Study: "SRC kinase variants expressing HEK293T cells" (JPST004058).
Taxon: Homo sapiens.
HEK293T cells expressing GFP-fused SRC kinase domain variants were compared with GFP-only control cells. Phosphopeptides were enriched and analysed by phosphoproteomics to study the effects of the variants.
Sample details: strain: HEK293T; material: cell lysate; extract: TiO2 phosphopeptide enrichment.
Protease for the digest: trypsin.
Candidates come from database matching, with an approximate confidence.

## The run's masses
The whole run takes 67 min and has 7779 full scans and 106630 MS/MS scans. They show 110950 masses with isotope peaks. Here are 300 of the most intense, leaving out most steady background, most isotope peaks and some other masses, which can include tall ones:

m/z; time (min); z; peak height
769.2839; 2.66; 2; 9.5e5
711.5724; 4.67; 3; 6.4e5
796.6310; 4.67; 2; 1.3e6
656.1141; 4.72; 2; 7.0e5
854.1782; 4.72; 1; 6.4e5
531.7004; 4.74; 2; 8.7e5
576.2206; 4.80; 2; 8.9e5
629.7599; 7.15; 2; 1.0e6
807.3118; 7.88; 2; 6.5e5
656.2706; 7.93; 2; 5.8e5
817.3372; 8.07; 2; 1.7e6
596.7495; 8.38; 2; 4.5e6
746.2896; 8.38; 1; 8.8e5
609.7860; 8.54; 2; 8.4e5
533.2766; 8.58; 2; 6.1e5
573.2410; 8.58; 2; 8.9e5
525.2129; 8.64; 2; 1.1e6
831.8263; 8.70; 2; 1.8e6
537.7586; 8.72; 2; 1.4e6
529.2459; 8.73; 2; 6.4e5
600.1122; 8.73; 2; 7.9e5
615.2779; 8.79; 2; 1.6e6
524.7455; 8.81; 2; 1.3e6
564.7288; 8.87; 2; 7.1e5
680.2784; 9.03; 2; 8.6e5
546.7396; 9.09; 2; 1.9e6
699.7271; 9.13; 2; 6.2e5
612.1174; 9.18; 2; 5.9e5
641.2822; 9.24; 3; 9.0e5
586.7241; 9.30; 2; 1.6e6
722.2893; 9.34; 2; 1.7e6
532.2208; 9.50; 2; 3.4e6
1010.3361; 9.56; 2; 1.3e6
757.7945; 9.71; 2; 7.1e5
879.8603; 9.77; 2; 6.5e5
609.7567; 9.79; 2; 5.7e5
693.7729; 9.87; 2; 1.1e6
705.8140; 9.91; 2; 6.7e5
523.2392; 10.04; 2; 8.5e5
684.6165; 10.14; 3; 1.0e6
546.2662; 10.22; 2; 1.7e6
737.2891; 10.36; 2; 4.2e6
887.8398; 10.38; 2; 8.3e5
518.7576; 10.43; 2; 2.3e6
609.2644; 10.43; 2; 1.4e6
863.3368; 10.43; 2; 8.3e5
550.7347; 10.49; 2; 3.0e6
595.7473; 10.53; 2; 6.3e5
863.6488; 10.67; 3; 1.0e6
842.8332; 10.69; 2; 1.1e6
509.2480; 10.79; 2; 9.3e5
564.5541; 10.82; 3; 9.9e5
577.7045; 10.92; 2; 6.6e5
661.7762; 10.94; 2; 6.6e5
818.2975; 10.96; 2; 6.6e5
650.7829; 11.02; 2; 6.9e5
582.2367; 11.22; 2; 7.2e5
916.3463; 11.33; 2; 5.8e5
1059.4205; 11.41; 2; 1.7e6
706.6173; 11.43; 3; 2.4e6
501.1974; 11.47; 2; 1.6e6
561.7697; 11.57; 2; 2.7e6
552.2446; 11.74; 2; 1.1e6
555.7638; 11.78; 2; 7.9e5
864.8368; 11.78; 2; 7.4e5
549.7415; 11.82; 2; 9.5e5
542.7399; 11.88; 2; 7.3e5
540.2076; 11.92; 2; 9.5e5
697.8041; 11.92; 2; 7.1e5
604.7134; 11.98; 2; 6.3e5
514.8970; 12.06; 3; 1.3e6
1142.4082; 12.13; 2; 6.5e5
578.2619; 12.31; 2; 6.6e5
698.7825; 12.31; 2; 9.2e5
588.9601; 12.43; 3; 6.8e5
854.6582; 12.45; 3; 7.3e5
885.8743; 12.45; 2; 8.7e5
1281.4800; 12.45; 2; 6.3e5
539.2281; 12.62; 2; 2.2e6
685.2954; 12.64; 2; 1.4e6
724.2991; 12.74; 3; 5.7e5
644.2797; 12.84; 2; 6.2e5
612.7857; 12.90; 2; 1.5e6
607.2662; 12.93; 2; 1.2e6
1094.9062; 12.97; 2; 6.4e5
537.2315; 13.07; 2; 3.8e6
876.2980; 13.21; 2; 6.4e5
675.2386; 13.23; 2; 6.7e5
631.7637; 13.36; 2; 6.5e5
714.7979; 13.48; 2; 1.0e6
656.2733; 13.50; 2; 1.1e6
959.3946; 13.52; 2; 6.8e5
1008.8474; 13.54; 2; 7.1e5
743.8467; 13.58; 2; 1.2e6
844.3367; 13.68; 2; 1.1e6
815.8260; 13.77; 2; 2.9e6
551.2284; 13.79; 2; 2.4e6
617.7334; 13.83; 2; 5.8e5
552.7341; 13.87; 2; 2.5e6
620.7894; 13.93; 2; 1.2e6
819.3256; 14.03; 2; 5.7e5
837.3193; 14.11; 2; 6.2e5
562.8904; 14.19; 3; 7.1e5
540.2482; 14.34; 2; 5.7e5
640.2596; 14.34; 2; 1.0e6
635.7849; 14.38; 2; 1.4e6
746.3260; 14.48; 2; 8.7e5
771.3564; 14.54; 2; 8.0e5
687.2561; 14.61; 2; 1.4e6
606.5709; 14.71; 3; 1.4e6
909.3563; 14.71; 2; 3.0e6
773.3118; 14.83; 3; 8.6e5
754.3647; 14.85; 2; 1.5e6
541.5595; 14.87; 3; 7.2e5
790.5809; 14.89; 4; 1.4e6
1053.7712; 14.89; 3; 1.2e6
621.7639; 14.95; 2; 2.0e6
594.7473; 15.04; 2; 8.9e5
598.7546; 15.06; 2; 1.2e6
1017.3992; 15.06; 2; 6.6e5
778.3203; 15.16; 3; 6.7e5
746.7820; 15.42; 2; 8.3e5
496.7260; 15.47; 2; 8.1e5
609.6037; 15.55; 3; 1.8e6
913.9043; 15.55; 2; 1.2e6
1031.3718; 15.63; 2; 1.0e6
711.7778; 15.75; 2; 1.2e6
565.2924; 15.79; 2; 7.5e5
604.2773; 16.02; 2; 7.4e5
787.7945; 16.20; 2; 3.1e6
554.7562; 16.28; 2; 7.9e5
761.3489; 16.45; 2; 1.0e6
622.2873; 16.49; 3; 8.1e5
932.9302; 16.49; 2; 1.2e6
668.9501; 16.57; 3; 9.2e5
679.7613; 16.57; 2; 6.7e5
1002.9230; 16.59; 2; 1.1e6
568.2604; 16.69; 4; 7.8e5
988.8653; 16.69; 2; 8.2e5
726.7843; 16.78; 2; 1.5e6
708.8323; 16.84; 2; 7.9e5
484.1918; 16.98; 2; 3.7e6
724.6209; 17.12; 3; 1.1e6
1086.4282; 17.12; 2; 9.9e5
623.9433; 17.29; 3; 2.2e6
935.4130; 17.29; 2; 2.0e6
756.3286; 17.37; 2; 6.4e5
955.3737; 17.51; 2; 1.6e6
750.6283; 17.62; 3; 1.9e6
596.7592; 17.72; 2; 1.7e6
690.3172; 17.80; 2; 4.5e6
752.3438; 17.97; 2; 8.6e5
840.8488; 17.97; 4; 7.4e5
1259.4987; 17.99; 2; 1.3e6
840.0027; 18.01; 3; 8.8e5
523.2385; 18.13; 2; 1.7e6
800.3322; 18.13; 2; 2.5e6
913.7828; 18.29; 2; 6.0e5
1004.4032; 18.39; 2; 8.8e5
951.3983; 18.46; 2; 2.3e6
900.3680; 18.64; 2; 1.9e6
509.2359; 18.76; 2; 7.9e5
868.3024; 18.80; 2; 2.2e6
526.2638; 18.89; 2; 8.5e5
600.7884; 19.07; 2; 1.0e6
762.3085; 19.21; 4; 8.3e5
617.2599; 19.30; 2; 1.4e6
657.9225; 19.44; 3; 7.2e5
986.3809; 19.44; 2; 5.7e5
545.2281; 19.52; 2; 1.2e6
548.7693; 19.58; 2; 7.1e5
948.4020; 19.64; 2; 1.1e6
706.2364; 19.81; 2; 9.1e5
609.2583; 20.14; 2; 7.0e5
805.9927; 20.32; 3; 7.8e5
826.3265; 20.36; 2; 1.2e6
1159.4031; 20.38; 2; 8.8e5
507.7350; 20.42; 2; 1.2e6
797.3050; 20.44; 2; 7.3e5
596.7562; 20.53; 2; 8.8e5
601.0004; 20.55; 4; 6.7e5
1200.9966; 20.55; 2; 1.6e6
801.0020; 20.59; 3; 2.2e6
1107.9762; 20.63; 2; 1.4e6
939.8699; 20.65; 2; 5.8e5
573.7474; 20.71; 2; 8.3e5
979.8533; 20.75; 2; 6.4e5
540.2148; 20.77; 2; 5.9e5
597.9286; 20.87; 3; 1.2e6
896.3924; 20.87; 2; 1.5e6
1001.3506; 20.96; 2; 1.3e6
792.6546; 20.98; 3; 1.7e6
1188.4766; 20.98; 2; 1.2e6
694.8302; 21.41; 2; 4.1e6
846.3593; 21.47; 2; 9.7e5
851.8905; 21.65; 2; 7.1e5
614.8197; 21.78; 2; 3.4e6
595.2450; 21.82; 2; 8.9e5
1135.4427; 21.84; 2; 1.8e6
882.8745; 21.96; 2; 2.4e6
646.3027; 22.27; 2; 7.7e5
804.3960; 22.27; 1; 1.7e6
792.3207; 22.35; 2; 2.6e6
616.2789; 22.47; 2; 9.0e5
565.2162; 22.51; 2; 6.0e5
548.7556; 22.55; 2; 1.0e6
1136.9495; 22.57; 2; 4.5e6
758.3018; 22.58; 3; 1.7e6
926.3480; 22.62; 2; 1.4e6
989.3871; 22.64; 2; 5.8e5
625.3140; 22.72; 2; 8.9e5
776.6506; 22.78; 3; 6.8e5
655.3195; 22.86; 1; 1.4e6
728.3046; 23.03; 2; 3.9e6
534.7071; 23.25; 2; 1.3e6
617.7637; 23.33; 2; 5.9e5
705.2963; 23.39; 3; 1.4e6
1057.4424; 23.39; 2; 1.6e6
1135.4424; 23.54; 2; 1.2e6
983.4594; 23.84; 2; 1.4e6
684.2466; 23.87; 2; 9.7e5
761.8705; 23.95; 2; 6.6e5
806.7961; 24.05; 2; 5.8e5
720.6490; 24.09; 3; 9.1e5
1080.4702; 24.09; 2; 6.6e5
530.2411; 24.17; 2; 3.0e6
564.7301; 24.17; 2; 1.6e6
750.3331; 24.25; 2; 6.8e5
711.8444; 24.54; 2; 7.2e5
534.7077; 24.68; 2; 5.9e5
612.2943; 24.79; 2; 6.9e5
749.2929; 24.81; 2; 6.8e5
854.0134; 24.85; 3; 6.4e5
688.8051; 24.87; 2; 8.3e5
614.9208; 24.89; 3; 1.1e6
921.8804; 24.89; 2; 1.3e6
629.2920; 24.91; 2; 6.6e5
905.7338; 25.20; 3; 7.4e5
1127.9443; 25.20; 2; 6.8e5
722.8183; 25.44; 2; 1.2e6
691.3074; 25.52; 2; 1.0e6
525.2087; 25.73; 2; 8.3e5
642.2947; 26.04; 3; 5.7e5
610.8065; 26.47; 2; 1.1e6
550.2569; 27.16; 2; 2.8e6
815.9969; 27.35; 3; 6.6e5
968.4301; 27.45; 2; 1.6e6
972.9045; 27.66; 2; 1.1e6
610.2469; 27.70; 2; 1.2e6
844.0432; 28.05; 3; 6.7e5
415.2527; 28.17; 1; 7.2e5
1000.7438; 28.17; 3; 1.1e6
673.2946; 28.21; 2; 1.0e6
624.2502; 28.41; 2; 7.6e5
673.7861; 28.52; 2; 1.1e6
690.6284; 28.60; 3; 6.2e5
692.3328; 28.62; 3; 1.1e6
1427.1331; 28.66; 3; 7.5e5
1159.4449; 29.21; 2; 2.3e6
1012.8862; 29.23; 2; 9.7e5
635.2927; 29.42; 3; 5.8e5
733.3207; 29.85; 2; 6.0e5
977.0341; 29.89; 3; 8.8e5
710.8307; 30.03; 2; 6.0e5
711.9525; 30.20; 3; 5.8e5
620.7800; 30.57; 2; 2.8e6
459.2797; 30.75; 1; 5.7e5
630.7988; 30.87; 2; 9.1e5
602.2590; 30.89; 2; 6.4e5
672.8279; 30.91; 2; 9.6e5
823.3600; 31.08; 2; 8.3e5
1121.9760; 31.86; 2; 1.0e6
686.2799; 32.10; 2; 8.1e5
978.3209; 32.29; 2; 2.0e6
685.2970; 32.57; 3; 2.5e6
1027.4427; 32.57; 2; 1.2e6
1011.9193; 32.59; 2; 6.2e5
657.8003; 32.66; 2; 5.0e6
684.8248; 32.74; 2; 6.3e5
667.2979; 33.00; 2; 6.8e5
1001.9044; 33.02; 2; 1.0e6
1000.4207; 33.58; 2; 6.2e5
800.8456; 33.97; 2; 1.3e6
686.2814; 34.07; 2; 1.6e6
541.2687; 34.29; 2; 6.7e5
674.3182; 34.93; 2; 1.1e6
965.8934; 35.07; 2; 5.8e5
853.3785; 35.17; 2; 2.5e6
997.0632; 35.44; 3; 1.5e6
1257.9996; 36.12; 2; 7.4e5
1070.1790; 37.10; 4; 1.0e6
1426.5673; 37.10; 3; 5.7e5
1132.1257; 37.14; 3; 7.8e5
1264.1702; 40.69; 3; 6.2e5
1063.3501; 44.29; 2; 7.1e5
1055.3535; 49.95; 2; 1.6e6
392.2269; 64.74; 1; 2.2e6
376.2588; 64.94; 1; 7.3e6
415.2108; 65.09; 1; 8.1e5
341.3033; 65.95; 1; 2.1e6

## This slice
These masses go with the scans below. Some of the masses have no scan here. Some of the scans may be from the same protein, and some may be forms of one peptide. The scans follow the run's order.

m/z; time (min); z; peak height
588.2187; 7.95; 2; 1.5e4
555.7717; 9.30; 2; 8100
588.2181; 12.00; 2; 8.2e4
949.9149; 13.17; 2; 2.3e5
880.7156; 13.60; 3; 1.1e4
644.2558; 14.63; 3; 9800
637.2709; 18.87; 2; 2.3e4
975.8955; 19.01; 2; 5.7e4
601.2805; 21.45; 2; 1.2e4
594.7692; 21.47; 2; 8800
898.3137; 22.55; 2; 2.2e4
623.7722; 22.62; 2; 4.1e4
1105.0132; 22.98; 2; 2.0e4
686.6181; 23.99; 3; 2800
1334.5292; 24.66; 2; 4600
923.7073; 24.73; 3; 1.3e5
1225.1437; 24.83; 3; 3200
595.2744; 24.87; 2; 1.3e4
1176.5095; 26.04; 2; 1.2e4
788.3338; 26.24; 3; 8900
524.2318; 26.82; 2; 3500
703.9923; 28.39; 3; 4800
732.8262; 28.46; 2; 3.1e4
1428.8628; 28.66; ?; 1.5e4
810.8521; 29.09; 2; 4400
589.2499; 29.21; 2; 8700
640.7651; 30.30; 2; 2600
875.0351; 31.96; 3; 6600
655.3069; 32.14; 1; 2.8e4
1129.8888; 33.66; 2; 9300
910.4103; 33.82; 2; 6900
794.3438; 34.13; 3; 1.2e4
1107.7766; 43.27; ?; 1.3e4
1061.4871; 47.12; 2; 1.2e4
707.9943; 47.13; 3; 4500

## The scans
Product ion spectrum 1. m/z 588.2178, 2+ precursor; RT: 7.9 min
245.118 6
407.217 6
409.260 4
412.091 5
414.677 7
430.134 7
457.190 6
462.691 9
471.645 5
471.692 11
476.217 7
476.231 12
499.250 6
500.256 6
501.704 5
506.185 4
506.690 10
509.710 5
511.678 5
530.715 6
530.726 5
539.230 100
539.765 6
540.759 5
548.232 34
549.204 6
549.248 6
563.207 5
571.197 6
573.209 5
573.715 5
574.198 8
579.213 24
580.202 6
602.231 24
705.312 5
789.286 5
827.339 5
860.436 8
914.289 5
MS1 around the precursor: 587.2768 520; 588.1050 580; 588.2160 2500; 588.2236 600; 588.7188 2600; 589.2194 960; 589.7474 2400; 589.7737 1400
Candidate: YSRS(+79.97)PY(+79.97)SR - 70%; alternatively Y(+79.97)SRSPY(+79.97)SR - 5%; alternatively YS(+79.97)RSPY(+79.97)SR - 5%
Source protein: Serine/arginine-rich splicing factor 8 (SRSF8, Q9BRL6)
Peak assignments, taking the likeliest candidate:
476.231 → b4-H3PO4
506.690 → y7²⁺
539.230 → parent-H3PO4²⁺
574.198 → b4
579.213 → parent-H2O²⁺
602.231 → y4
914.289 → b6

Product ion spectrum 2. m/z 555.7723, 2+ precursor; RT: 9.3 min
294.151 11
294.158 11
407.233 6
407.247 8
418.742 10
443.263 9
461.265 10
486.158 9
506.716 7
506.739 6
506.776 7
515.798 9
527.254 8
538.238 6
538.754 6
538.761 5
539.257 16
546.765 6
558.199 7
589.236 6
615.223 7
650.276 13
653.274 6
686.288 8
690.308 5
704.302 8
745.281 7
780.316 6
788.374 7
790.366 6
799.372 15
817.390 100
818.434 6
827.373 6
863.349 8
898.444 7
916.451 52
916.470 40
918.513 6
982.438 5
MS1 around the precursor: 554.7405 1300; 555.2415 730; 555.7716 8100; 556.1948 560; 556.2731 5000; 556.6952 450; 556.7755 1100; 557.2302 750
Candidate: GHVIY(+79.97)EGKK - 99%
Source protein: Nuclear receptor corepressor 2 (NCOR2, Q9Y618)
Peak assignments:
294.158 → b3
407.247 → b4
443.263 → y4-H2O
461.265 → y4
506.776 → parent-H3PO4²⁺
527.254 → y8²⁺
546.765 → parent-H2O²⁺
558.199 → int. Y(+79.97)EGK
650.276 → b5
686.288 → y5-H2O
704.302 → y5
799.372 → y6-H2O
817.390 → y6
898.444 → y7-H2O
916.451 → y7

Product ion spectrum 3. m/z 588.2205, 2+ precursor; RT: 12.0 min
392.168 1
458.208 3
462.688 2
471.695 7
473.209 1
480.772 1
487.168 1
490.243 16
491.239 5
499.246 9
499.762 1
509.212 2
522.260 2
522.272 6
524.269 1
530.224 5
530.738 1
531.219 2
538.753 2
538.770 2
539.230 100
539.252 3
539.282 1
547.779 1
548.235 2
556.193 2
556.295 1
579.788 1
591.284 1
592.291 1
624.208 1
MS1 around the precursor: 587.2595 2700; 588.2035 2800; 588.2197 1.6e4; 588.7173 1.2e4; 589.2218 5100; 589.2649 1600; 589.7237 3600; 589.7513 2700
Candidate: Y(+79.97)SRS(+79.97)PYSR - 65%; alternatively YS(+79.97)RS(+79.97)PYSR - 20%
Source protein: Serine/arginine-rich splicing factor 8 (SRSF8, Q9BRL6)
Peak assignments, taking the likeliest candidate:
487.168 → b3
522.272 → y4
539.230 → parent-H3PO4²⁺
556.193 → b4-H3PO4
591.284 → y5-H3PO4

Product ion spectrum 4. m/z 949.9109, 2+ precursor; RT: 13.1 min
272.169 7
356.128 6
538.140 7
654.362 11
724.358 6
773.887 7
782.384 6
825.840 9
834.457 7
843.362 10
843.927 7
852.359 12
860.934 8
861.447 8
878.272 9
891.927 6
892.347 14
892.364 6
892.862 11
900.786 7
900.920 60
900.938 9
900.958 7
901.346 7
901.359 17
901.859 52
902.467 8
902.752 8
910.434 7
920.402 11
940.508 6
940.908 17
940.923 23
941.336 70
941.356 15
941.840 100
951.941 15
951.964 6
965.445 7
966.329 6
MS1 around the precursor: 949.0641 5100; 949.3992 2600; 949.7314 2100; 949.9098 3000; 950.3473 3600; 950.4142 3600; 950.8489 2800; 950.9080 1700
Candidate: RPAEATSS(+79.97)PTS(+79.97)PERPR - 30%; alternatively RPAEATS(+79.97)SPTS(+79.97)PERPR - 10%; alternatively RPAEAT(+79.97)SSPTS(+79.97)PERPR - 5%; alternatively RPAEATSSPT(+79.97)S(+79.97)PERPR - 5%
Source protein: Multiple myeloma tumor-associated protein 2 (MMTAG2, Q9BU76), if the peptide is right
Peak assignments, taking the likeliest candidate:
272.169 → y2
654.362 → y5
782.384 → b8-H3PO4
900.920 → parent-H3PO4²⁺
940.908 → parent-H2O²⁺

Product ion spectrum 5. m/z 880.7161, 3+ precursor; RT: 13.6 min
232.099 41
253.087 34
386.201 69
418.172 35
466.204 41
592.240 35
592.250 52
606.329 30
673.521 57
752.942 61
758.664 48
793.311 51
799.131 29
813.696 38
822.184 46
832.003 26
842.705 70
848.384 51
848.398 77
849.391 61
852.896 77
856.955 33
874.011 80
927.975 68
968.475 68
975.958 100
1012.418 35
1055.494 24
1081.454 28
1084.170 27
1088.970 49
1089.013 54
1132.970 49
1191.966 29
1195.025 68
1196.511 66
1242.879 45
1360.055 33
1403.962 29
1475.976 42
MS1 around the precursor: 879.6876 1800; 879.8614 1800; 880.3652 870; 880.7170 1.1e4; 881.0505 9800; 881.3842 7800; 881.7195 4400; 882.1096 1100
Candidate: DHNVGS(+79.97)PPKS(+79.97)PTHASPQHTQTEK - 70%; alternatively DHNVGS(+79.97)PPKSPT(+79.97)HASPQHTQTEK - 10%
Source protein: Bridge-like lipid transfer protein family member 3B (BLTP3B, A0JNW5)
Peak assignments, taking the likeliest candidate:
466.204 → b4
592.250 → b6-H3PO4
758.664 → y20³⁺
793.311 → b14²⁺
968.475 → y8
975.958 → y17²⁺
1012.418 → b9
1055.494 → y9
1081.454 → b10-H3PO4

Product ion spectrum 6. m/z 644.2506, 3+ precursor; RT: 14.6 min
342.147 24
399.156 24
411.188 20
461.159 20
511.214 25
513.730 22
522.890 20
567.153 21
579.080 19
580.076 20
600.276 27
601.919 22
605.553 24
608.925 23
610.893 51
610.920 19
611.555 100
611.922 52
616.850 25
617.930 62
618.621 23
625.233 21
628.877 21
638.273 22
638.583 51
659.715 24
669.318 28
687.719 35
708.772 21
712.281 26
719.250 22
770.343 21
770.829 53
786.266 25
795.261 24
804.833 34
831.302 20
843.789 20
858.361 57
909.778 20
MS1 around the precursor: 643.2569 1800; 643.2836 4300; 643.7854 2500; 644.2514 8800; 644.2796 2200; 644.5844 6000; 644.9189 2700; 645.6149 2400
Candidate: HSS(+79.97)PTEERDEPAY(+79.97)PR - 65%; alternatively HS(+79.97)SPTEERDEPAY(+79.97)PR - 15%
Source protein: Mitogen-activated protein kinase kinase kinase 4 (MAP3K4, Q9Y6R4)
Peak assignments, taking the likeliest candidate:
342.147 → y5²⁺
511.214 → b9-H3PO4²⁺
638.583 → parent-NH3³⁺
708.772 → b12²⁺
719.250 → b6
770.343 → y12²⁺
804.833 → y13-H3PO4²⁺

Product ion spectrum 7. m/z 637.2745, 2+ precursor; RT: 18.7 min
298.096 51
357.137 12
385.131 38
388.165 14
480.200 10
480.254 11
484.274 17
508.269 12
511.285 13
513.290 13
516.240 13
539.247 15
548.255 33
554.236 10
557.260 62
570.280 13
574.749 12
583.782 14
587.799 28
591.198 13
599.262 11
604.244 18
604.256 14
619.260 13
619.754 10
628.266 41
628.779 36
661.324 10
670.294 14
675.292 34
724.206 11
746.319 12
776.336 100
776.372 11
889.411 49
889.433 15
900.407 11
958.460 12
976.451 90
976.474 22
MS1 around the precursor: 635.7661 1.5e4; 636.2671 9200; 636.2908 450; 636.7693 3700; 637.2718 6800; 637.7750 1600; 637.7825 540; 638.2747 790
Candidate: C(+57.02)HSLTASY(+79.97)VR - 99%
Source protein: General transcription and DNA repair factor IIH helicase subunit XPD (ERCC2, P18074)
Peak assignments:
298.096 → b2
357.137 → a3
385.131 → b3
480.200 → b4-H2O
548.255 → y9-H2O²⁺
557.260 → y9²⁺
599.262 → b5
604.244 → y4
628.266 → parent-H2O²⁺
670.294 → b6
675.292 → y5
776.336 → y6
889.411 → y7
976.451 → y8

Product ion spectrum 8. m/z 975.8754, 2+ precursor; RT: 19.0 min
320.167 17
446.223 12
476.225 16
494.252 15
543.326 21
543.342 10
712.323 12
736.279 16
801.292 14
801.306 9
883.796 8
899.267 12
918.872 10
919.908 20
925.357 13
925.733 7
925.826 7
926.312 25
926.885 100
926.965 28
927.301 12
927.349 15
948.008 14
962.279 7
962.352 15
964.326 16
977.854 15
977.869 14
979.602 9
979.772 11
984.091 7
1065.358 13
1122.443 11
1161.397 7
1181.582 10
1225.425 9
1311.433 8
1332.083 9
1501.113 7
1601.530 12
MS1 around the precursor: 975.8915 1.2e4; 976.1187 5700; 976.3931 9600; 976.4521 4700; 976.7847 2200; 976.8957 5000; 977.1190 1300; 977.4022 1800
Candidate: RYSS(+79.97)SGT(+79.97)PSSAS(+79.97)PALSR - 15%; alternatively RYSS(+79.97)S(+79.97)GTPSSAS(+79.97)PALSR - 10%; alternatively RYS(+79.97)SSGT(+79.97)PSSAS(+79.97)PALSR - 5%; alternatively RYSSS(+79.97)GT(+79.97)PSSAS(+79.97)PALSR - 5%
Source protein: Nuclear factor of activated T-cells, cytoplasmic 4 (NFATC4, Q14934), if the peptide is right
Peak assignments, taking the likeliest candidate:
320.167 → b2
476.225 → b4-H3PO4
543.326 → y5
801.292 → b7-H3PO4
899.267 → b7
926.885 → parent-H3PO4²⁺
1065.358 → b9-H2O

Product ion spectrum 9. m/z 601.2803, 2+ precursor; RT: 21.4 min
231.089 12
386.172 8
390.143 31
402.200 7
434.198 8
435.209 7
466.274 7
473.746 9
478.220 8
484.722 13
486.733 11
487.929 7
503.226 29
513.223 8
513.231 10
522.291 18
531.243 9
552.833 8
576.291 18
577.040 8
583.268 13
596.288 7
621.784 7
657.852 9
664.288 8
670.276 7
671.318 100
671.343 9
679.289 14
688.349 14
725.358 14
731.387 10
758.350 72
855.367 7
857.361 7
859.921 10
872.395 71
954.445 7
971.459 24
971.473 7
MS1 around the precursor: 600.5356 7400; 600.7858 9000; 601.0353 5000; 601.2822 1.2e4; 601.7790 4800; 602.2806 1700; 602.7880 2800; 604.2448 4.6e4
Candidate: ETVNSPAIY(+79.97)K - 99%
Source protein: Probable U3 small nucleolar RNA-associated protein 11 (UTP11, Q9Y3A2)
Peak assignments:
390.143 → y2
402.200 → int. TVNS
503.226 → y3
513.231 → b5-H2O
531.243 → b5
671.318 → y5
758.350 → y6
855.367 → y7-NH3
872.395 → y7
971.459 → y8

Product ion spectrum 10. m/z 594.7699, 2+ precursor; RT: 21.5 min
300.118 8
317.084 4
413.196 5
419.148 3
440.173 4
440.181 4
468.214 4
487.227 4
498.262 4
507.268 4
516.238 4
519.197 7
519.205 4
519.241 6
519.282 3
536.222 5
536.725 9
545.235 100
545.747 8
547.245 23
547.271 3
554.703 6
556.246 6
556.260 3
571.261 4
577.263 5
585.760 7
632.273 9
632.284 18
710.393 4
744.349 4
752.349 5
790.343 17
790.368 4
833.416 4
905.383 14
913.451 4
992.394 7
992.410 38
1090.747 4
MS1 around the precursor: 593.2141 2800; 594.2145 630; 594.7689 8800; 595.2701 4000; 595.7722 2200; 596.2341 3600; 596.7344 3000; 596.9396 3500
Candidate: VPSDSAITY(+79.97)R - 99%
Source protein: Nuclear receptor corepressor 2 (NCOR2, Q9Y618)
Peak assignments:
300.118 → int. PSD
468.214 → b5-H2O
519.197 → y3
536.222 → y9-H2O²⁺
536.725 → y9-NH3²⁺
545.235 → y9²⁺
585.760 → parent-H2O²⁺
632.284 → y4
790.343 → y6
905.383 → y7
992.410 → y8

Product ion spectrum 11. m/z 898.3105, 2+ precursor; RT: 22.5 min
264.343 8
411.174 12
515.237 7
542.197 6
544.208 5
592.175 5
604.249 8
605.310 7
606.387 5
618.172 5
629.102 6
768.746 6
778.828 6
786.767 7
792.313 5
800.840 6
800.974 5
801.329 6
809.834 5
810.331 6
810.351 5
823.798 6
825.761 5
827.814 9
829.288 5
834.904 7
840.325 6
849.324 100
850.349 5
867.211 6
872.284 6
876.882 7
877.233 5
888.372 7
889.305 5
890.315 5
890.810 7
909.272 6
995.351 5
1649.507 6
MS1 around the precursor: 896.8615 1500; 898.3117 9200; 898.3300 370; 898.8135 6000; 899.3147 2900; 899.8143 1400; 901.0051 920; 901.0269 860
Candidate: SHWDDS(+79.97)TS(+79.97)DSELEK - 35%; alternatively SHWDDST(+79.97)S(+79.97)DSELEK - 15%; alternatively SHWDDS(+79.97)T(+79.97)SDSELEK - 10%; alternatively S(+79.97)HWDDSTS(+79.97)DSELEK - 10%
Source protein: Microtubule-associated protein 1A (MAP1A, P78559), if the peptide is right
Peak assignments, taking the likeliest candidate:
411.174 → b3
605.310 → y5
849.324 → parent-H3PO4²⁺
889.305 → parent-H2O²⁺
909.272 → b7
1649.507 → b13

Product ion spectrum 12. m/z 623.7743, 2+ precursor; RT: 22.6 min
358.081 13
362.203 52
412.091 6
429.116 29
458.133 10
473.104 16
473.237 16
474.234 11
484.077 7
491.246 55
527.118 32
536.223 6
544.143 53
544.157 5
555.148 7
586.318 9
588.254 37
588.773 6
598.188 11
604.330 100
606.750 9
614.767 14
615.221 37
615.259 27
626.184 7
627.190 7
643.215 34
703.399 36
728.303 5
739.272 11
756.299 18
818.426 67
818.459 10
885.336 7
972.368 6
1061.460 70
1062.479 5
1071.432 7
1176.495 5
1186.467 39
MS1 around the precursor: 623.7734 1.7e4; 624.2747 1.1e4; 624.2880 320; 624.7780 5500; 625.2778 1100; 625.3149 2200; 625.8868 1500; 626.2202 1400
Candidate: ANY(+79.97)DVLESQK - 99%
Source protein: 26S proteasome non-ATPase regulatory subunit 9 (PSMD9, O00233)
Peak assignments:
358.081 → int. NY(+79.97)
362.203 → y3
412.091 → b3-NH3
429.116 → b3
458.133 → int. Y(+79.97)DV
473.104 → int. NY(+79.97)D
473.237 → y4-H2O
491.246 → y4
527.118 → b4-NH3
544.143 → b4
586.318 → y5-H2O
588.254 → y9²⁺
604.330 → y5
614.767 → parent-H2O²⁺
615.221 → a5
615.259 → parent-NH3²⁺
626.184 → b5-NH3
643.215 → b5
703.399 → y6
728.303 → a6
739.272 → b6-NH3
756.299 → b6
818.426 → y7
885.336 → b7
972.368 → b8
1061.460 → y8

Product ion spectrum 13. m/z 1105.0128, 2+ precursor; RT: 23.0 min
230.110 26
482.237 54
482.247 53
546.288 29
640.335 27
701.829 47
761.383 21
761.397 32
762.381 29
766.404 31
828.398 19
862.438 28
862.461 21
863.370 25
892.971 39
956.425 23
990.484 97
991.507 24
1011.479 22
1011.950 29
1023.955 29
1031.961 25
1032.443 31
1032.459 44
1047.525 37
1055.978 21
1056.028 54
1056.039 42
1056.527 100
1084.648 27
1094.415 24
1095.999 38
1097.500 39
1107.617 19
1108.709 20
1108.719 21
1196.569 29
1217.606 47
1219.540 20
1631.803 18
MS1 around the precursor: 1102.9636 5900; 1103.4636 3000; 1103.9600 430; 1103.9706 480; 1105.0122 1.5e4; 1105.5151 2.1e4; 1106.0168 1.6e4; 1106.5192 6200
Candidate: VAQNS(+79.97)PSVENIQTSQAEQAK - 80%; alternatively VAQNSPS(+79.97)VENIQTSQAEQAK - 10%
Source protein: PHD finger protein 3 (PHF3, Q92576)
Peak assignments, taking the likeliest candidate:
482.237 → b5-H3PO4
546.288 → y5
640.335 → int. PSVENI
761.383 → y7
862.438 → y8
863.370 → b8
990.484 → y9
1056.028 → parent-H3PO4²⁺
1056.527 → parent-H3PO4²⁺ isotope
1095.999 → parent-H2O²⁺
1217.606 → y11
1219.540 → b11

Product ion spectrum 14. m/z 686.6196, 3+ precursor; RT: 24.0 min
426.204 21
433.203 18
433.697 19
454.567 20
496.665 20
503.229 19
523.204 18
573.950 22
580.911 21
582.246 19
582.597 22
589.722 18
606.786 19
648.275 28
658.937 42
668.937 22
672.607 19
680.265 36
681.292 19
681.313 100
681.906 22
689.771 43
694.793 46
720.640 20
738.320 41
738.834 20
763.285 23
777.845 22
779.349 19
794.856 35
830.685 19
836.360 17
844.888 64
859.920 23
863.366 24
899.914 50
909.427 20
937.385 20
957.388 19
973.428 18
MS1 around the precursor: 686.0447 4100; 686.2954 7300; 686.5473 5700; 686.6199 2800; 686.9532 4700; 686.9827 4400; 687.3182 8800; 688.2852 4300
Candidate: WTHQQPSDSDLY(+79.97)QMNK - 60%
Source protein: Splicing regulator RBM11 (RBM11, P57052), if the peptide is right
Peak assignments:
433.203 → b7²⁺
503.229 → y4-NH3
648.275 → b11²⁺
680.265 → y11-H2O²⁺
681.313 → b5
763.285 → y5

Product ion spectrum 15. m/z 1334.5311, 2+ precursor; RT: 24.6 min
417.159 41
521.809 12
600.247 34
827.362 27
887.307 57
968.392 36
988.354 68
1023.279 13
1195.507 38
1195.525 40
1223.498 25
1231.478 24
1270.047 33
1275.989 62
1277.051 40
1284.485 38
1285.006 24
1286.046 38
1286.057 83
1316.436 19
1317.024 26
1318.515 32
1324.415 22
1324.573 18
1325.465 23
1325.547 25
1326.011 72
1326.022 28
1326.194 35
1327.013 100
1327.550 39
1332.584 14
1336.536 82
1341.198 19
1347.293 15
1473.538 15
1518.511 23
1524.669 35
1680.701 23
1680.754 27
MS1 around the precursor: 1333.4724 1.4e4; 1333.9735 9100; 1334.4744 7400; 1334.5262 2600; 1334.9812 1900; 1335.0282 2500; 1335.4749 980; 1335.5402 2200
Candidate: (-17.03)-QLQEDQENNLQDNQTSNSS(+79.97)PC(+57.02)R - 45%; alternatively (-17.03)-QLQEDQENNLQDNQTSNS(+79.97)SPC(+57.02)R - 10%
Source protein: PHD finger protein 3 (PHF3, Q92576), if the peptide is right
Peak assignments, taking the likeliest candidate:
887.307 → y7
968.392 → b8
988.354 → y8
1195.525 → b10
1326.022 → parent-NH3²⁺
1473.538 → y12
1680.701 → b14

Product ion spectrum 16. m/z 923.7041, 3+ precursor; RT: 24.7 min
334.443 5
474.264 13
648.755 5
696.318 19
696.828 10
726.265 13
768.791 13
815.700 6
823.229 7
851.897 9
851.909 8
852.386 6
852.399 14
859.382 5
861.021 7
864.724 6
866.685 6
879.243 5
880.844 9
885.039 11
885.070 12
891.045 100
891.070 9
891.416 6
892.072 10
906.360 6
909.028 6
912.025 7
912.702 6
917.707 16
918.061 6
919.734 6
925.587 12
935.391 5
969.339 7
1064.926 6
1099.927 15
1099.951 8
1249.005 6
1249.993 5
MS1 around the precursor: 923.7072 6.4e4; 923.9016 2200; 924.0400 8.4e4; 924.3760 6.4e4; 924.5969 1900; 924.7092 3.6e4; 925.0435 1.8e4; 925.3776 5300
Candidate: TRS(+79.97)WDSSS(+79.97)PVDRPEPEAAS(+79.97)PTTR - 60%; alternatively T(+79.97)RSWDSSS(+79.97)PVDRPEPEAAS(+79.97)PTTR - 15%
Source protein: Zinc finger C3HC-type protein 1 (ZC3HC1, Q86WB0), if the peptide is right
Peak assignments, taking the likeliest candidate:
474.264 → y4
696.318 → y12²⁺
726.265 → b5
851.897 → y15²⁺
852.399 → y15²⁺ isotope
880.844 → b14²⁺
891.045 → parent-H3PO4³⁺
917.707 → parent-H2O³⁺
935.391 → y16²⁺
969.339 → b8-H3PO4
1064.926 → b18²⁺
1249.005 → b22-H3PO4²⁺

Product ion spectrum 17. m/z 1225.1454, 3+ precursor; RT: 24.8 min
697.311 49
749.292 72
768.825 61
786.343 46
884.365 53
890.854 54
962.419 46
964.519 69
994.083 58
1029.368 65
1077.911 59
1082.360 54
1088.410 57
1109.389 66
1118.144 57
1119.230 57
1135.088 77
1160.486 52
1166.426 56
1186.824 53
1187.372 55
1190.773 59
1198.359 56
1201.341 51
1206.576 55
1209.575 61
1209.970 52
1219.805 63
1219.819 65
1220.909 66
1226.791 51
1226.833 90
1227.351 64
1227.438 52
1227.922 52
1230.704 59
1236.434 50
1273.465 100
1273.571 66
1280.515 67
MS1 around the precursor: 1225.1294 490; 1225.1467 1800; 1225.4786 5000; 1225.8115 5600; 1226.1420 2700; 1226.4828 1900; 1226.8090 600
Candidate: no peptide assigned

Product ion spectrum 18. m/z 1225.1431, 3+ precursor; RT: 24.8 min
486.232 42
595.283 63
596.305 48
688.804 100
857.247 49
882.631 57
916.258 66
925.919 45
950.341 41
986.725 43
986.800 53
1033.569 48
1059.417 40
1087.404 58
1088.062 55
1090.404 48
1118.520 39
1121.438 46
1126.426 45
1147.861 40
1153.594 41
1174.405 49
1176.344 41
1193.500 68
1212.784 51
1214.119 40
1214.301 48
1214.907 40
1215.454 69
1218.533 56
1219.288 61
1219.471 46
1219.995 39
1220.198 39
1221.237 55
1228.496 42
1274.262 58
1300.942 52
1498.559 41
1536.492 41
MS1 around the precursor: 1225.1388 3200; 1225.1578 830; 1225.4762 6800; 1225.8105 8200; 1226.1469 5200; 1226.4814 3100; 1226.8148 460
Candidate: KGNENQDES(+79.97)QTSASSC(+57.02)DETEIQIS(+79.97)NQEEAER - 15%; alternatively KGNENQDESQTS(+79.97)ASSC(+57.02)DETEIQIS(+79.97)NQEEAER - 10%; alternatively KGNENQDESQTSAS(+79.97)SC(+57.02)DETEIQIS(+79.97)NQEEAER - 10%; alternatively KGNENQDESQTSASSC(+57.02)DET(+79.97)EIQIS(+79.97)NQEEAER - 5%
Source protein: Nucleolar and spindle-associated protein 1 (NUSAP1, Q9BXS6), if the peptide is right
Peak assignments, taking the likeliest candidate:
486.232 → y4-H2O
1059.417 → y17²⁺
1090.404 → b20-H3PO4²⁺
1219.471 → parent-NH3³⁺

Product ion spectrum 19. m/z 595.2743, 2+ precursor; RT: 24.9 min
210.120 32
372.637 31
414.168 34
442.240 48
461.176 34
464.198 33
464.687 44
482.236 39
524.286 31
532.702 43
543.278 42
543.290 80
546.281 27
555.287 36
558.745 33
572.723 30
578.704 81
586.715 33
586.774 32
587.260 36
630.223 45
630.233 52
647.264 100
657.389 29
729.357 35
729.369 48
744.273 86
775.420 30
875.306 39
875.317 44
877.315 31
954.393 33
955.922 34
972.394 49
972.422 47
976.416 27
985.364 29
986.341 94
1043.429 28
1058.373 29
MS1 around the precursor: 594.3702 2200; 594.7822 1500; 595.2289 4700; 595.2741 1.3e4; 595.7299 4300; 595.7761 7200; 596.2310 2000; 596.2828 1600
Candidate: GRDLTWY(+79.97)AK - 99%
Source protein: Multiple myeloma tumor-associated protein 2 (MMTAG2, Q9BU76)
Peak assignments:
442.240 → b4
461.176 → y3
543.290 → b5
546.281 → parent-H3PO4²⁺
630.233 → y4-NH3
647.264 → y4
729.369 → b6
954.393 → b7-H2O
972.394 → b7
976.416 → y7
1043.429 → b8

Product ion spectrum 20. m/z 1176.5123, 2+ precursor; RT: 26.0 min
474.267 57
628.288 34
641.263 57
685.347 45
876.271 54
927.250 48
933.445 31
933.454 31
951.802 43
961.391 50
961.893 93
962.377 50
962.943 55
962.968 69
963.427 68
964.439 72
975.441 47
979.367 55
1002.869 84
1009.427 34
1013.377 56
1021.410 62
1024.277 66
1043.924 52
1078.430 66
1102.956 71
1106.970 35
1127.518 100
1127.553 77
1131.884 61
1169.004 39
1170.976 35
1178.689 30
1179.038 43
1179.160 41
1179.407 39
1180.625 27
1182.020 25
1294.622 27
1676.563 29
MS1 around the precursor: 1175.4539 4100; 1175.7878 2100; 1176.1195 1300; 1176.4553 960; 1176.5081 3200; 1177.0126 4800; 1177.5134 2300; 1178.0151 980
Candidate: SWDSSSPVDRPEPEAAS(+79.97)PTTR - 80%
Source protein: Zinc finger C3HC-type protein 1 (ZC3HC1, Q86WB0), if the peptide is right
Peak assignments:
474.267 → y4
641.263 → y5
933.454 → y18-H3PO4²⁺
961.391 → b9
1009.427 → y9
1127.518 → parent-H3PO4²⁺

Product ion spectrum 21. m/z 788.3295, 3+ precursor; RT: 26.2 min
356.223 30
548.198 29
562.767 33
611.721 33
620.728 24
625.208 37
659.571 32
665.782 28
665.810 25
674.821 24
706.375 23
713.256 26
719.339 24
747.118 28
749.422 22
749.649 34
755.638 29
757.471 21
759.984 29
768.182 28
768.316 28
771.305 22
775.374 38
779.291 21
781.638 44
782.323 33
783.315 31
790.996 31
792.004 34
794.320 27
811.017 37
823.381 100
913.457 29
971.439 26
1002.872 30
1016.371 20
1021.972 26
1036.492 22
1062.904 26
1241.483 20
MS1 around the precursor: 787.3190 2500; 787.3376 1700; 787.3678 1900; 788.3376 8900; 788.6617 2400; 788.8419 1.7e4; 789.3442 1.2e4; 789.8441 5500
Candidate: MSEHY(+79.97)WTPQSNVSNETSTGK - 35%; alternatively MSEHYWT(+79.97)PQSNVSNETSTGK - 20%
Source protein: Ubiquitin carboxyl-terminal hydrolase 24 (USP24, Q9UPU5), if the peptide is right
Peak assignments, taking the likeliest candidate:
611.721 → b9-H2O²⁺
620.728 → b9²⁺
665.810 → y13-H2O²⁺
674.821 → y13²⁺
782.323 → parent-H2O³⁺
823.381 → y8
1036.492 → y10

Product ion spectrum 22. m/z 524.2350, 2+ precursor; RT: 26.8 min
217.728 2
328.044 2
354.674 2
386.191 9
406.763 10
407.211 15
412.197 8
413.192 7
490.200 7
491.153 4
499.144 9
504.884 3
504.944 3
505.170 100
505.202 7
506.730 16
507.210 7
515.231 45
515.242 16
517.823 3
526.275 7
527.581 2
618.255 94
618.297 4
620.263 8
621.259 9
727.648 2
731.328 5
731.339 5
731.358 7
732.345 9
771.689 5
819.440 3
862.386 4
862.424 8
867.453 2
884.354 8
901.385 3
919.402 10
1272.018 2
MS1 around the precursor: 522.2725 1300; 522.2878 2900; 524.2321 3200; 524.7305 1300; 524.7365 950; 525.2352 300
Candidate: QGMIIY(+79.97)DK - 99%
Source protein: Zinc finger protein 420 (ZNF420, Q8TAQ5)
Peak assignments:
505.170 → y3
515.231 → parent-H2O²⁺
526.275 → b5-NH3
618.255 → y4
731.339 → y5
862.386 → y6
901.385 → y7-H2O
919.402 → y7

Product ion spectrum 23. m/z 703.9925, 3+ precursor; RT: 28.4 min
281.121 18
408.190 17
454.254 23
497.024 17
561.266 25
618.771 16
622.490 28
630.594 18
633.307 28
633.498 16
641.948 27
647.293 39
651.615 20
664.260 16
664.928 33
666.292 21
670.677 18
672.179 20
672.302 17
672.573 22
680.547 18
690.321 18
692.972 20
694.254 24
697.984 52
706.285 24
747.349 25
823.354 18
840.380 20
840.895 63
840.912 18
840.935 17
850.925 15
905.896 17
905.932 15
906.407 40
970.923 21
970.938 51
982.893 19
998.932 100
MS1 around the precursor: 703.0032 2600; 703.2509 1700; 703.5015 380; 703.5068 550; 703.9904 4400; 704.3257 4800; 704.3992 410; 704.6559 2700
Candidate: LGEMWNNTAADDKQPYEK - 90%
Source protein: High mobility group protein B1 (HMGB1, P09429)
Peak assignments:
633.307 → y11²⁺
647.293 → y5-NH3
666.292 → y17³⁺
690.321 → y12²⁺
697.984 → parent-H2O³⁺
747.349 → y13²⁺
840.380 → y14²⁺
905.896 → y15²⁺
998.932 → y17²⁺

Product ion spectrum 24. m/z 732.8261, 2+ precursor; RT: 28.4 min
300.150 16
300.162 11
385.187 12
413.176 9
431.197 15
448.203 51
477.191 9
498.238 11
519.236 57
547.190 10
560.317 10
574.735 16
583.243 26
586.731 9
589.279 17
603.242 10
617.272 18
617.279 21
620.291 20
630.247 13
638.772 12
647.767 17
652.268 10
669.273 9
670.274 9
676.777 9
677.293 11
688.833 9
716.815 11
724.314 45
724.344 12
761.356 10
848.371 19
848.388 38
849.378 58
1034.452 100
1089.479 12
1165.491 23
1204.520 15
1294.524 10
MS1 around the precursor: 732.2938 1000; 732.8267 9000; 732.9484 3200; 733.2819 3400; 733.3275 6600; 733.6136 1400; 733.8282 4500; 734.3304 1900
Candidate: LGEMWNNTAADDK - 99%
Source protein: High mobility group protein B1 (HMGB1, P09429) (or a close relative)
Peak assignments:
300.150 → b3
413.176 → b4-H2O
431.197 → b4
448.203 → y4
519.236 → y5
574.735 → y10-NH3²⁺
583.243 → y10²⁺
589.279 → a5
617.272 → b5
620.291 → y6
638.772 → y11-H2O²⁺
647.767 → y11²⁺
724.314 → parent-NH3²⁺
848.371 → y8
1034.452 → y9
1165.491 → y10
1294.524 → y11

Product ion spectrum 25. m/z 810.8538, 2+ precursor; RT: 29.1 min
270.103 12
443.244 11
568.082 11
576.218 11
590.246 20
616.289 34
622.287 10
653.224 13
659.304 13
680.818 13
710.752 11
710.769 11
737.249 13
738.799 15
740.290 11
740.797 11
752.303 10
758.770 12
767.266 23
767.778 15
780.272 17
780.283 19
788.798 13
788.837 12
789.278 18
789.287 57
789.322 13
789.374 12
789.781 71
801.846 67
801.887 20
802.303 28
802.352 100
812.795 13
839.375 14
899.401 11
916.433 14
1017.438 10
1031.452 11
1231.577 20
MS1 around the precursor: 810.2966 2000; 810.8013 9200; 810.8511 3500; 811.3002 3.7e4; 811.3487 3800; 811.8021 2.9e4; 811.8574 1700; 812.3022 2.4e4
Candidate: EMESIDQY(+79.97)IERK - 90%
Source protein: Nucleolar and spindle-associated protein 1 (NUSAP1, Q9BXS6)
Peak assignments:
590.246 → b5
616.289 → y9²⁺
680.818 → y10²⁺
801.846 → parent-H2O²⁺
802.352 → parent-NH3²⁺
899.401 → y6-NH3
916.433 → y6
1031.452 → y7
1231.577 → y9

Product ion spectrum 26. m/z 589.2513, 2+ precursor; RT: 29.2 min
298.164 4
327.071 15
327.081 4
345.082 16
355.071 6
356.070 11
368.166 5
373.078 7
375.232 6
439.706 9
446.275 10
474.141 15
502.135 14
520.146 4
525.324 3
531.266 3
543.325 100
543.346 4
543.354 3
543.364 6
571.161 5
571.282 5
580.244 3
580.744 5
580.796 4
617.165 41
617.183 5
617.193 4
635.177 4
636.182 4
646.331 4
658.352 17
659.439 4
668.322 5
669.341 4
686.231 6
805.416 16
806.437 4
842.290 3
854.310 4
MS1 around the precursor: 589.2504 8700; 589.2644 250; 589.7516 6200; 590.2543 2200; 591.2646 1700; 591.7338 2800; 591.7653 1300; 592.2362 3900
Candidate: EY(+79.97)FDPATVR - 99%
Source protein: Zinc finger homeobox protein 3 (ZFHX3, Q15911)
Peak assignments:
345.082 → a2
355.071 → b2-H2O
373.078 → b2
375.232 → y3
446.275 → y4
502.135 → b3-H2O
520.146 → b3
543.325 → y5
580.244 → parent-H2O²⁺
580.744 → parent-NH3²⁺
617.165 → b4-H2O
635.177 → b4
658.352 → y6
805.416 → y7

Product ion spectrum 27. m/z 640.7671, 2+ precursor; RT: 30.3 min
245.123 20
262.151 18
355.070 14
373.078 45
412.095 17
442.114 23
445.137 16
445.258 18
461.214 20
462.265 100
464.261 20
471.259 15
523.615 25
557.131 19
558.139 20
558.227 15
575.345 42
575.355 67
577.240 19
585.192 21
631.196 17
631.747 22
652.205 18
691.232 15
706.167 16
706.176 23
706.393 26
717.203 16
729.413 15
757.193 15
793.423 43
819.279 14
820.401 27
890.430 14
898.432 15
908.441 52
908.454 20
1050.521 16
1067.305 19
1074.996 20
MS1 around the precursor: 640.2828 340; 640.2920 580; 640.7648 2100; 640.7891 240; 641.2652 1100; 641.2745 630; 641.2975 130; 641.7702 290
Candidate: Y(+79.97)EDSMISISR - 99%
Source protein: Zinc finger protein 234 (ZNF234, Q14588)
Peak assignments:
245.123 → y2-NH3
262.151 → y2
355.070 → b2-H2O
373.078 → b2
462.265 → y4
557.131 → b4-H2O
575.355 → y5
631.747 → parent-H2O²⁺
706.176 → b5
706.393 → y6
793.423 → y7
819.279 → b6
890.430 → y8-H2O
908.454 → y8

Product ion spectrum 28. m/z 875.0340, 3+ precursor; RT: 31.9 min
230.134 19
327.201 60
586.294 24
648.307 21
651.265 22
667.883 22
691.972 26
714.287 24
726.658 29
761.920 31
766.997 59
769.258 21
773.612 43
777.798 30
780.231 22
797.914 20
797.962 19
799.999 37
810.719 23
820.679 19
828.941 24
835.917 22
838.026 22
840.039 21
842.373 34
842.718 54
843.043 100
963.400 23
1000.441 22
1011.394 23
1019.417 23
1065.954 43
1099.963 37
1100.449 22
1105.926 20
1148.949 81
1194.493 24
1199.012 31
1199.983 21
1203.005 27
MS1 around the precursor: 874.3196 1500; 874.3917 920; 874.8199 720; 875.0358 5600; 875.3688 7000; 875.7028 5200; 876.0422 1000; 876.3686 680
Candidate: NLVSPAY(+79.97)C(+57.02)TQES(+79.97)REEIPGGEAR - 30%; alternatively NLVSPAY(+79.97)C(+57.02)T(+79.97)QESREEIPGGEAR - 10%; alternatively NLVS(+79.97)PAY(+79.97)C(+57.02)TQESREEIPGGEAR - 10%; alternatively NLVS(+79.97)PAYC(+57.02)TQES(+79.97)REEIPGGEAR - 5%
Source protein: Gamma-taxilin (TXLNG, Q9NUQ3), if the peptide is right
Peak assignments, taking the likeliest candidate:
327.201 → b3
586.294 → y6
842.373 → parent-H3PO4³⁺
1019.417 → b16²⁺
1099.963 → y19-H3PO4²⁺
1148.949 → y19²⁺

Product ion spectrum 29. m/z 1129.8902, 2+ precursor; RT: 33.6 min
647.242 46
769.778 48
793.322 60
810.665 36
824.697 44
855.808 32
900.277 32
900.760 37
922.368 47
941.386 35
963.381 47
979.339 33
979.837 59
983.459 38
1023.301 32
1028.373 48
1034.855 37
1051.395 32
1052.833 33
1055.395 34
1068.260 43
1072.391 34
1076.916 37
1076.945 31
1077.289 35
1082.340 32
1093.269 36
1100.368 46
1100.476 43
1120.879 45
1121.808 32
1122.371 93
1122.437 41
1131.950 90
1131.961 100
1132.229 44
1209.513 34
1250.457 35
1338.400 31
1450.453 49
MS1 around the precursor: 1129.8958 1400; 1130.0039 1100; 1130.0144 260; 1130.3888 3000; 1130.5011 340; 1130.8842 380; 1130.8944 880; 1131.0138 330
Candidate: WDFDTQEEY(+79.97)S(+79.97)EYMNNK - 50%; alternatively WDFDTQEEYS(+79.97)EY(+79.97)MNNK - 25%; alternatively WDFDTQEEY(+79.97)SEY(+79.97)MNNK - 10%
Source protein: Protein Red (IK, Q13123)
Peak assignments, taking the likeliest candidate:
647.242 → b5-H2O
793.322 → b6
922.368 → b7
979.339 → y14²⁺
979.837 → y14²⁺ isotope
1051.395 → b8
1120.879 → parent-H2O²⁺

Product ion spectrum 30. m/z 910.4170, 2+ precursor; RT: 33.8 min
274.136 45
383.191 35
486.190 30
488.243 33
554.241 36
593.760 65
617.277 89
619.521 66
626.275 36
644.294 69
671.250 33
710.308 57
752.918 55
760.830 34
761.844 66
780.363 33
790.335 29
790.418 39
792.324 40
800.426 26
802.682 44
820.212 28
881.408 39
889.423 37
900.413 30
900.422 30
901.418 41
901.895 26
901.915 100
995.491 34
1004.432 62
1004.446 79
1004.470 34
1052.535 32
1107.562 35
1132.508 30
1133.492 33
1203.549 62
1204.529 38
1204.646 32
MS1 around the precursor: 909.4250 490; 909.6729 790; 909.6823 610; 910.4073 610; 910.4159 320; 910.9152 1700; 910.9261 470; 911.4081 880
Candidate: EGITDTAQTIY(+79.97)ETAAR - 75%; alternatively EGITDTAQT(+79.97)IYETAAR - 5%; alternatively EGITDTAQTIYET(+79.97)AAR - 5%
Source protein: Autophagy-related protein 2 homolog B (ATG2B, Q96BY7)
Peak assignments, taking the likeliest candidate:
383.191 → b4-H2O
593.760 → y10-NH3²⁺
617.277 → b6
644.294 → y11-NH3²⁺
710.308 → y12²⁺
760.830 → y13²⁺
901.418 → parent-H2O²⁺
901.895 → parent-NH3²⁺
1004.446 → y8
1132.508 → y9
1203.549 → y10

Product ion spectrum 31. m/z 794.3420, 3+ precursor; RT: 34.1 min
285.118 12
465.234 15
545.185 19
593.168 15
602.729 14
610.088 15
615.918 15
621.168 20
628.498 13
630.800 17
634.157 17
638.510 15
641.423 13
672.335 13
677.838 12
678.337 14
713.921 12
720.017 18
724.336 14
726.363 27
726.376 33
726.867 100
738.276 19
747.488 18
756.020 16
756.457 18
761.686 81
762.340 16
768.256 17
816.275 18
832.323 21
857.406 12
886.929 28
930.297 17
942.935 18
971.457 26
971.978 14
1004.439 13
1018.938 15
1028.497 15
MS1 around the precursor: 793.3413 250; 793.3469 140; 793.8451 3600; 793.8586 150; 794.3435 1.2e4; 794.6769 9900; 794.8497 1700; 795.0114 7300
Candidate: GGS(+79.97)TGGGGGFDPPPAYHEVVDAEK - 70%; alternatively GGST(+79.97)GGGGGFDPPPAYHEVVDAEK - 20%
Source protein: Ubiquitin carboxyl-terminal hydrolase 24 (USP24, Q9UPU5)
Peak assignments, taking the likeliest candidate:
285.118 → b4-H3PO4
593.168 → b8-H2O
677.838 → y12²⁺
678.337 → y12²⁺ isotope
726.363 → y13²⁺
761.686 → parent-H3PO4³⁺
832.323 → b11-H3PO4
857.406 → y15²⁺
930.297 → b11
942.935 → y18²⁺
971.457 → y19²⁺
1004.439 → b22-H3PO4²⁺

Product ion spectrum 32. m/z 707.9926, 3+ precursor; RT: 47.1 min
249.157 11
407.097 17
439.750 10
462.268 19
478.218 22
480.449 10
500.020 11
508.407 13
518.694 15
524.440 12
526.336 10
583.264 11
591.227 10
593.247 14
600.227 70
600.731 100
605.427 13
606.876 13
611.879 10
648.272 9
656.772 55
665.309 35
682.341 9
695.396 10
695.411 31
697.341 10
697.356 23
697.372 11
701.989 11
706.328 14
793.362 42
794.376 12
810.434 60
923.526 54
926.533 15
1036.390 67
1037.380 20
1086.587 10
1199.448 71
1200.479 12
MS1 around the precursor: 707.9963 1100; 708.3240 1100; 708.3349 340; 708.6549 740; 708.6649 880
Candidate: DLKPENLLYY(+79.97)SLDEDSK - 99%
Source protein: Calcium/calmodulin-dependent protein kinase type 1 (CAMK1, Q14012)
Peak assignments:
462.268 → b8²⁺
478.218 → y4
518.694 → y8²⁺
591.227 → y9-H2O²⁺
593.247 → y5
600.227 → y9²⁺
600.731 → y9²⁺ isotope
656.772 → y10²⁺
665.309 → b10²⁺
697.356 → b6
701.989 → parent-H2O³⁺
706.328 → y6
793.362 → y7
810.434 → b7
923.526 → b8
1036.390 → y8
1086.587 → b9
1199.448 → y9

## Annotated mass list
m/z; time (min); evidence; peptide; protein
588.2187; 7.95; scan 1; YSRS(+79.97)PY(+79.97)SR (site uncertain); SRSF8
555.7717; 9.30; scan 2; GHVIY(+79.97)EGKK; NCOR2
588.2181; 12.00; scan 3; Y(+79.97)SRS(+79.97)PYSR (site uncertain); SRSF8
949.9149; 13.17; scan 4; RPAEATSS(+79.97)PTS(+79.97)PERPR (only a guess); MMTAG2, if the peptide is right
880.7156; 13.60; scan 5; DHNVGS(+79.97)PPKS(+79.97)PTHASPQHTQTEK (site uncertain); BLTP3B
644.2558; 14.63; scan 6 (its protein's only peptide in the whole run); HSS(+79.97)PTEERDEPAY(+79.97)PR (site uncertain); MAP3K4 (rests on one peptide)
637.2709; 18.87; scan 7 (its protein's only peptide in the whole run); C(+57.02)HSLTASY(+79.97)VR; ERCC2 (rests on one peptide)
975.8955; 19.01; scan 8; RYSS(+79.97)SGT(+79.97)PSSAS(+79.97)PALSR (only a guess); NFATC4, if the peptide is right
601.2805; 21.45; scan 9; ETVNSPAIY(+79.97)K; UTP11
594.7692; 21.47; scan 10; VPSDSAITY(+79.97)R; NCOR2
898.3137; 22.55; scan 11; SHWDDS(+79.97)TS(+79.97)DSELEK (only a guess); MAP1A, if the peptide is right
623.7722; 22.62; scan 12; ANY(+79.97)DVLESQK; PSMD9
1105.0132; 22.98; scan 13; VAQNS(+79.97)PSVENIQTSQAEQAK (site uncertain); PHF3
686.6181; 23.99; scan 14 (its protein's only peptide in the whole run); WTHQQPSDSDLY(+79.97)QMNK (uncertain); RBM11, if the peptide is right (rests on one peptide)
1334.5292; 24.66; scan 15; (-17.03)-QLQEDQENNLQDNQTSNSS(+79.97)PC(+57.02)R (only a guess); PHF3, if the peptide is right
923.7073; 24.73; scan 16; TRS(+79.97)WDSSS(+79.97)PVDRPEPEAAS(+79.97)PTTR (uncertain); ZC3HC1, if the peptide is right
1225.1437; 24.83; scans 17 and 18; KGNENQDES(+79.97)QTSASSC(+57.02)DETEIQIS(+79.97)NQEEAER (only a guess); NUSAP1, if the peptide is right
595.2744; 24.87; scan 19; GRDLTWY(+79.97)AK; MMTAG2
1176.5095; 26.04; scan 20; SWDSSSPVDRPEPEAAS(+79.97)PTTR (uncertain); ZC3HC1, if the peptide is right
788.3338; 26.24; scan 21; MSEHY(+79.97)WTPQSNVSNETSTGK (only a guess); USP24, if the peptide is right
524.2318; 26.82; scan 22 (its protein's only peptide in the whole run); QGMIIY(+79.97)DK; ZNF420 (rests on one peptide)
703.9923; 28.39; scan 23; LGEMWNNTAADDKQPYEK; HMGB1
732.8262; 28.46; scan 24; LGEMWNNTAADDK; HMGB1 (or a close relative)
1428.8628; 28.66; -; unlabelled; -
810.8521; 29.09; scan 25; EMESIDQY(+79.97)IERK; NUSAP1
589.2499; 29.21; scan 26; EY(+79.97)FDPATVR; ZFHX3
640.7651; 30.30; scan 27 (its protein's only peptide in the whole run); Y(+79.97)EDSMISISR; ZNF234 (rests on one peptide)
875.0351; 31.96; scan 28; NLVSPAY(+79.97)C(+57.02)TQES(+79.97)REEIPGGEAR (only a guess); TXLNG, if the peptide is right
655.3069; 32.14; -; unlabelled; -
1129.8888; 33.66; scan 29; WDFDTQEEY(+79.97)S(+79.97)EYMNNK (site uncertain); IK
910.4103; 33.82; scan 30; EGITDTAQTIY(+79.97)ETAAR (site uncertain); ATG2B
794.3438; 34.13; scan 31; GGS(+79.97)TGGGGGFDPPPAYHEVVDAEK (site uncertain); USP24
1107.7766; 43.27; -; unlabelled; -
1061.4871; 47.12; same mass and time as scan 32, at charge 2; DLKPENLLYY(+79.97)SLDEDSK; CAMK1
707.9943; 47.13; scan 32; DLKPENLLYY(+79.97)SLDEDSK; CAMK1

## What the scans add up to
- Scans 2 and 10: 2 peptides of Nuclear receptor corepressor 2 (NCOR2, Q9Y618). These scans cover residues 1217-1226 and 1266-1274 of its 2514 residues.
- Scans 23 and 24: 2 peptides of High mobility group protein B1 (HMGB1, P09429). These scans cover residues 129-146 of its 215 residues. 1 of the peptides could also come from a close relative.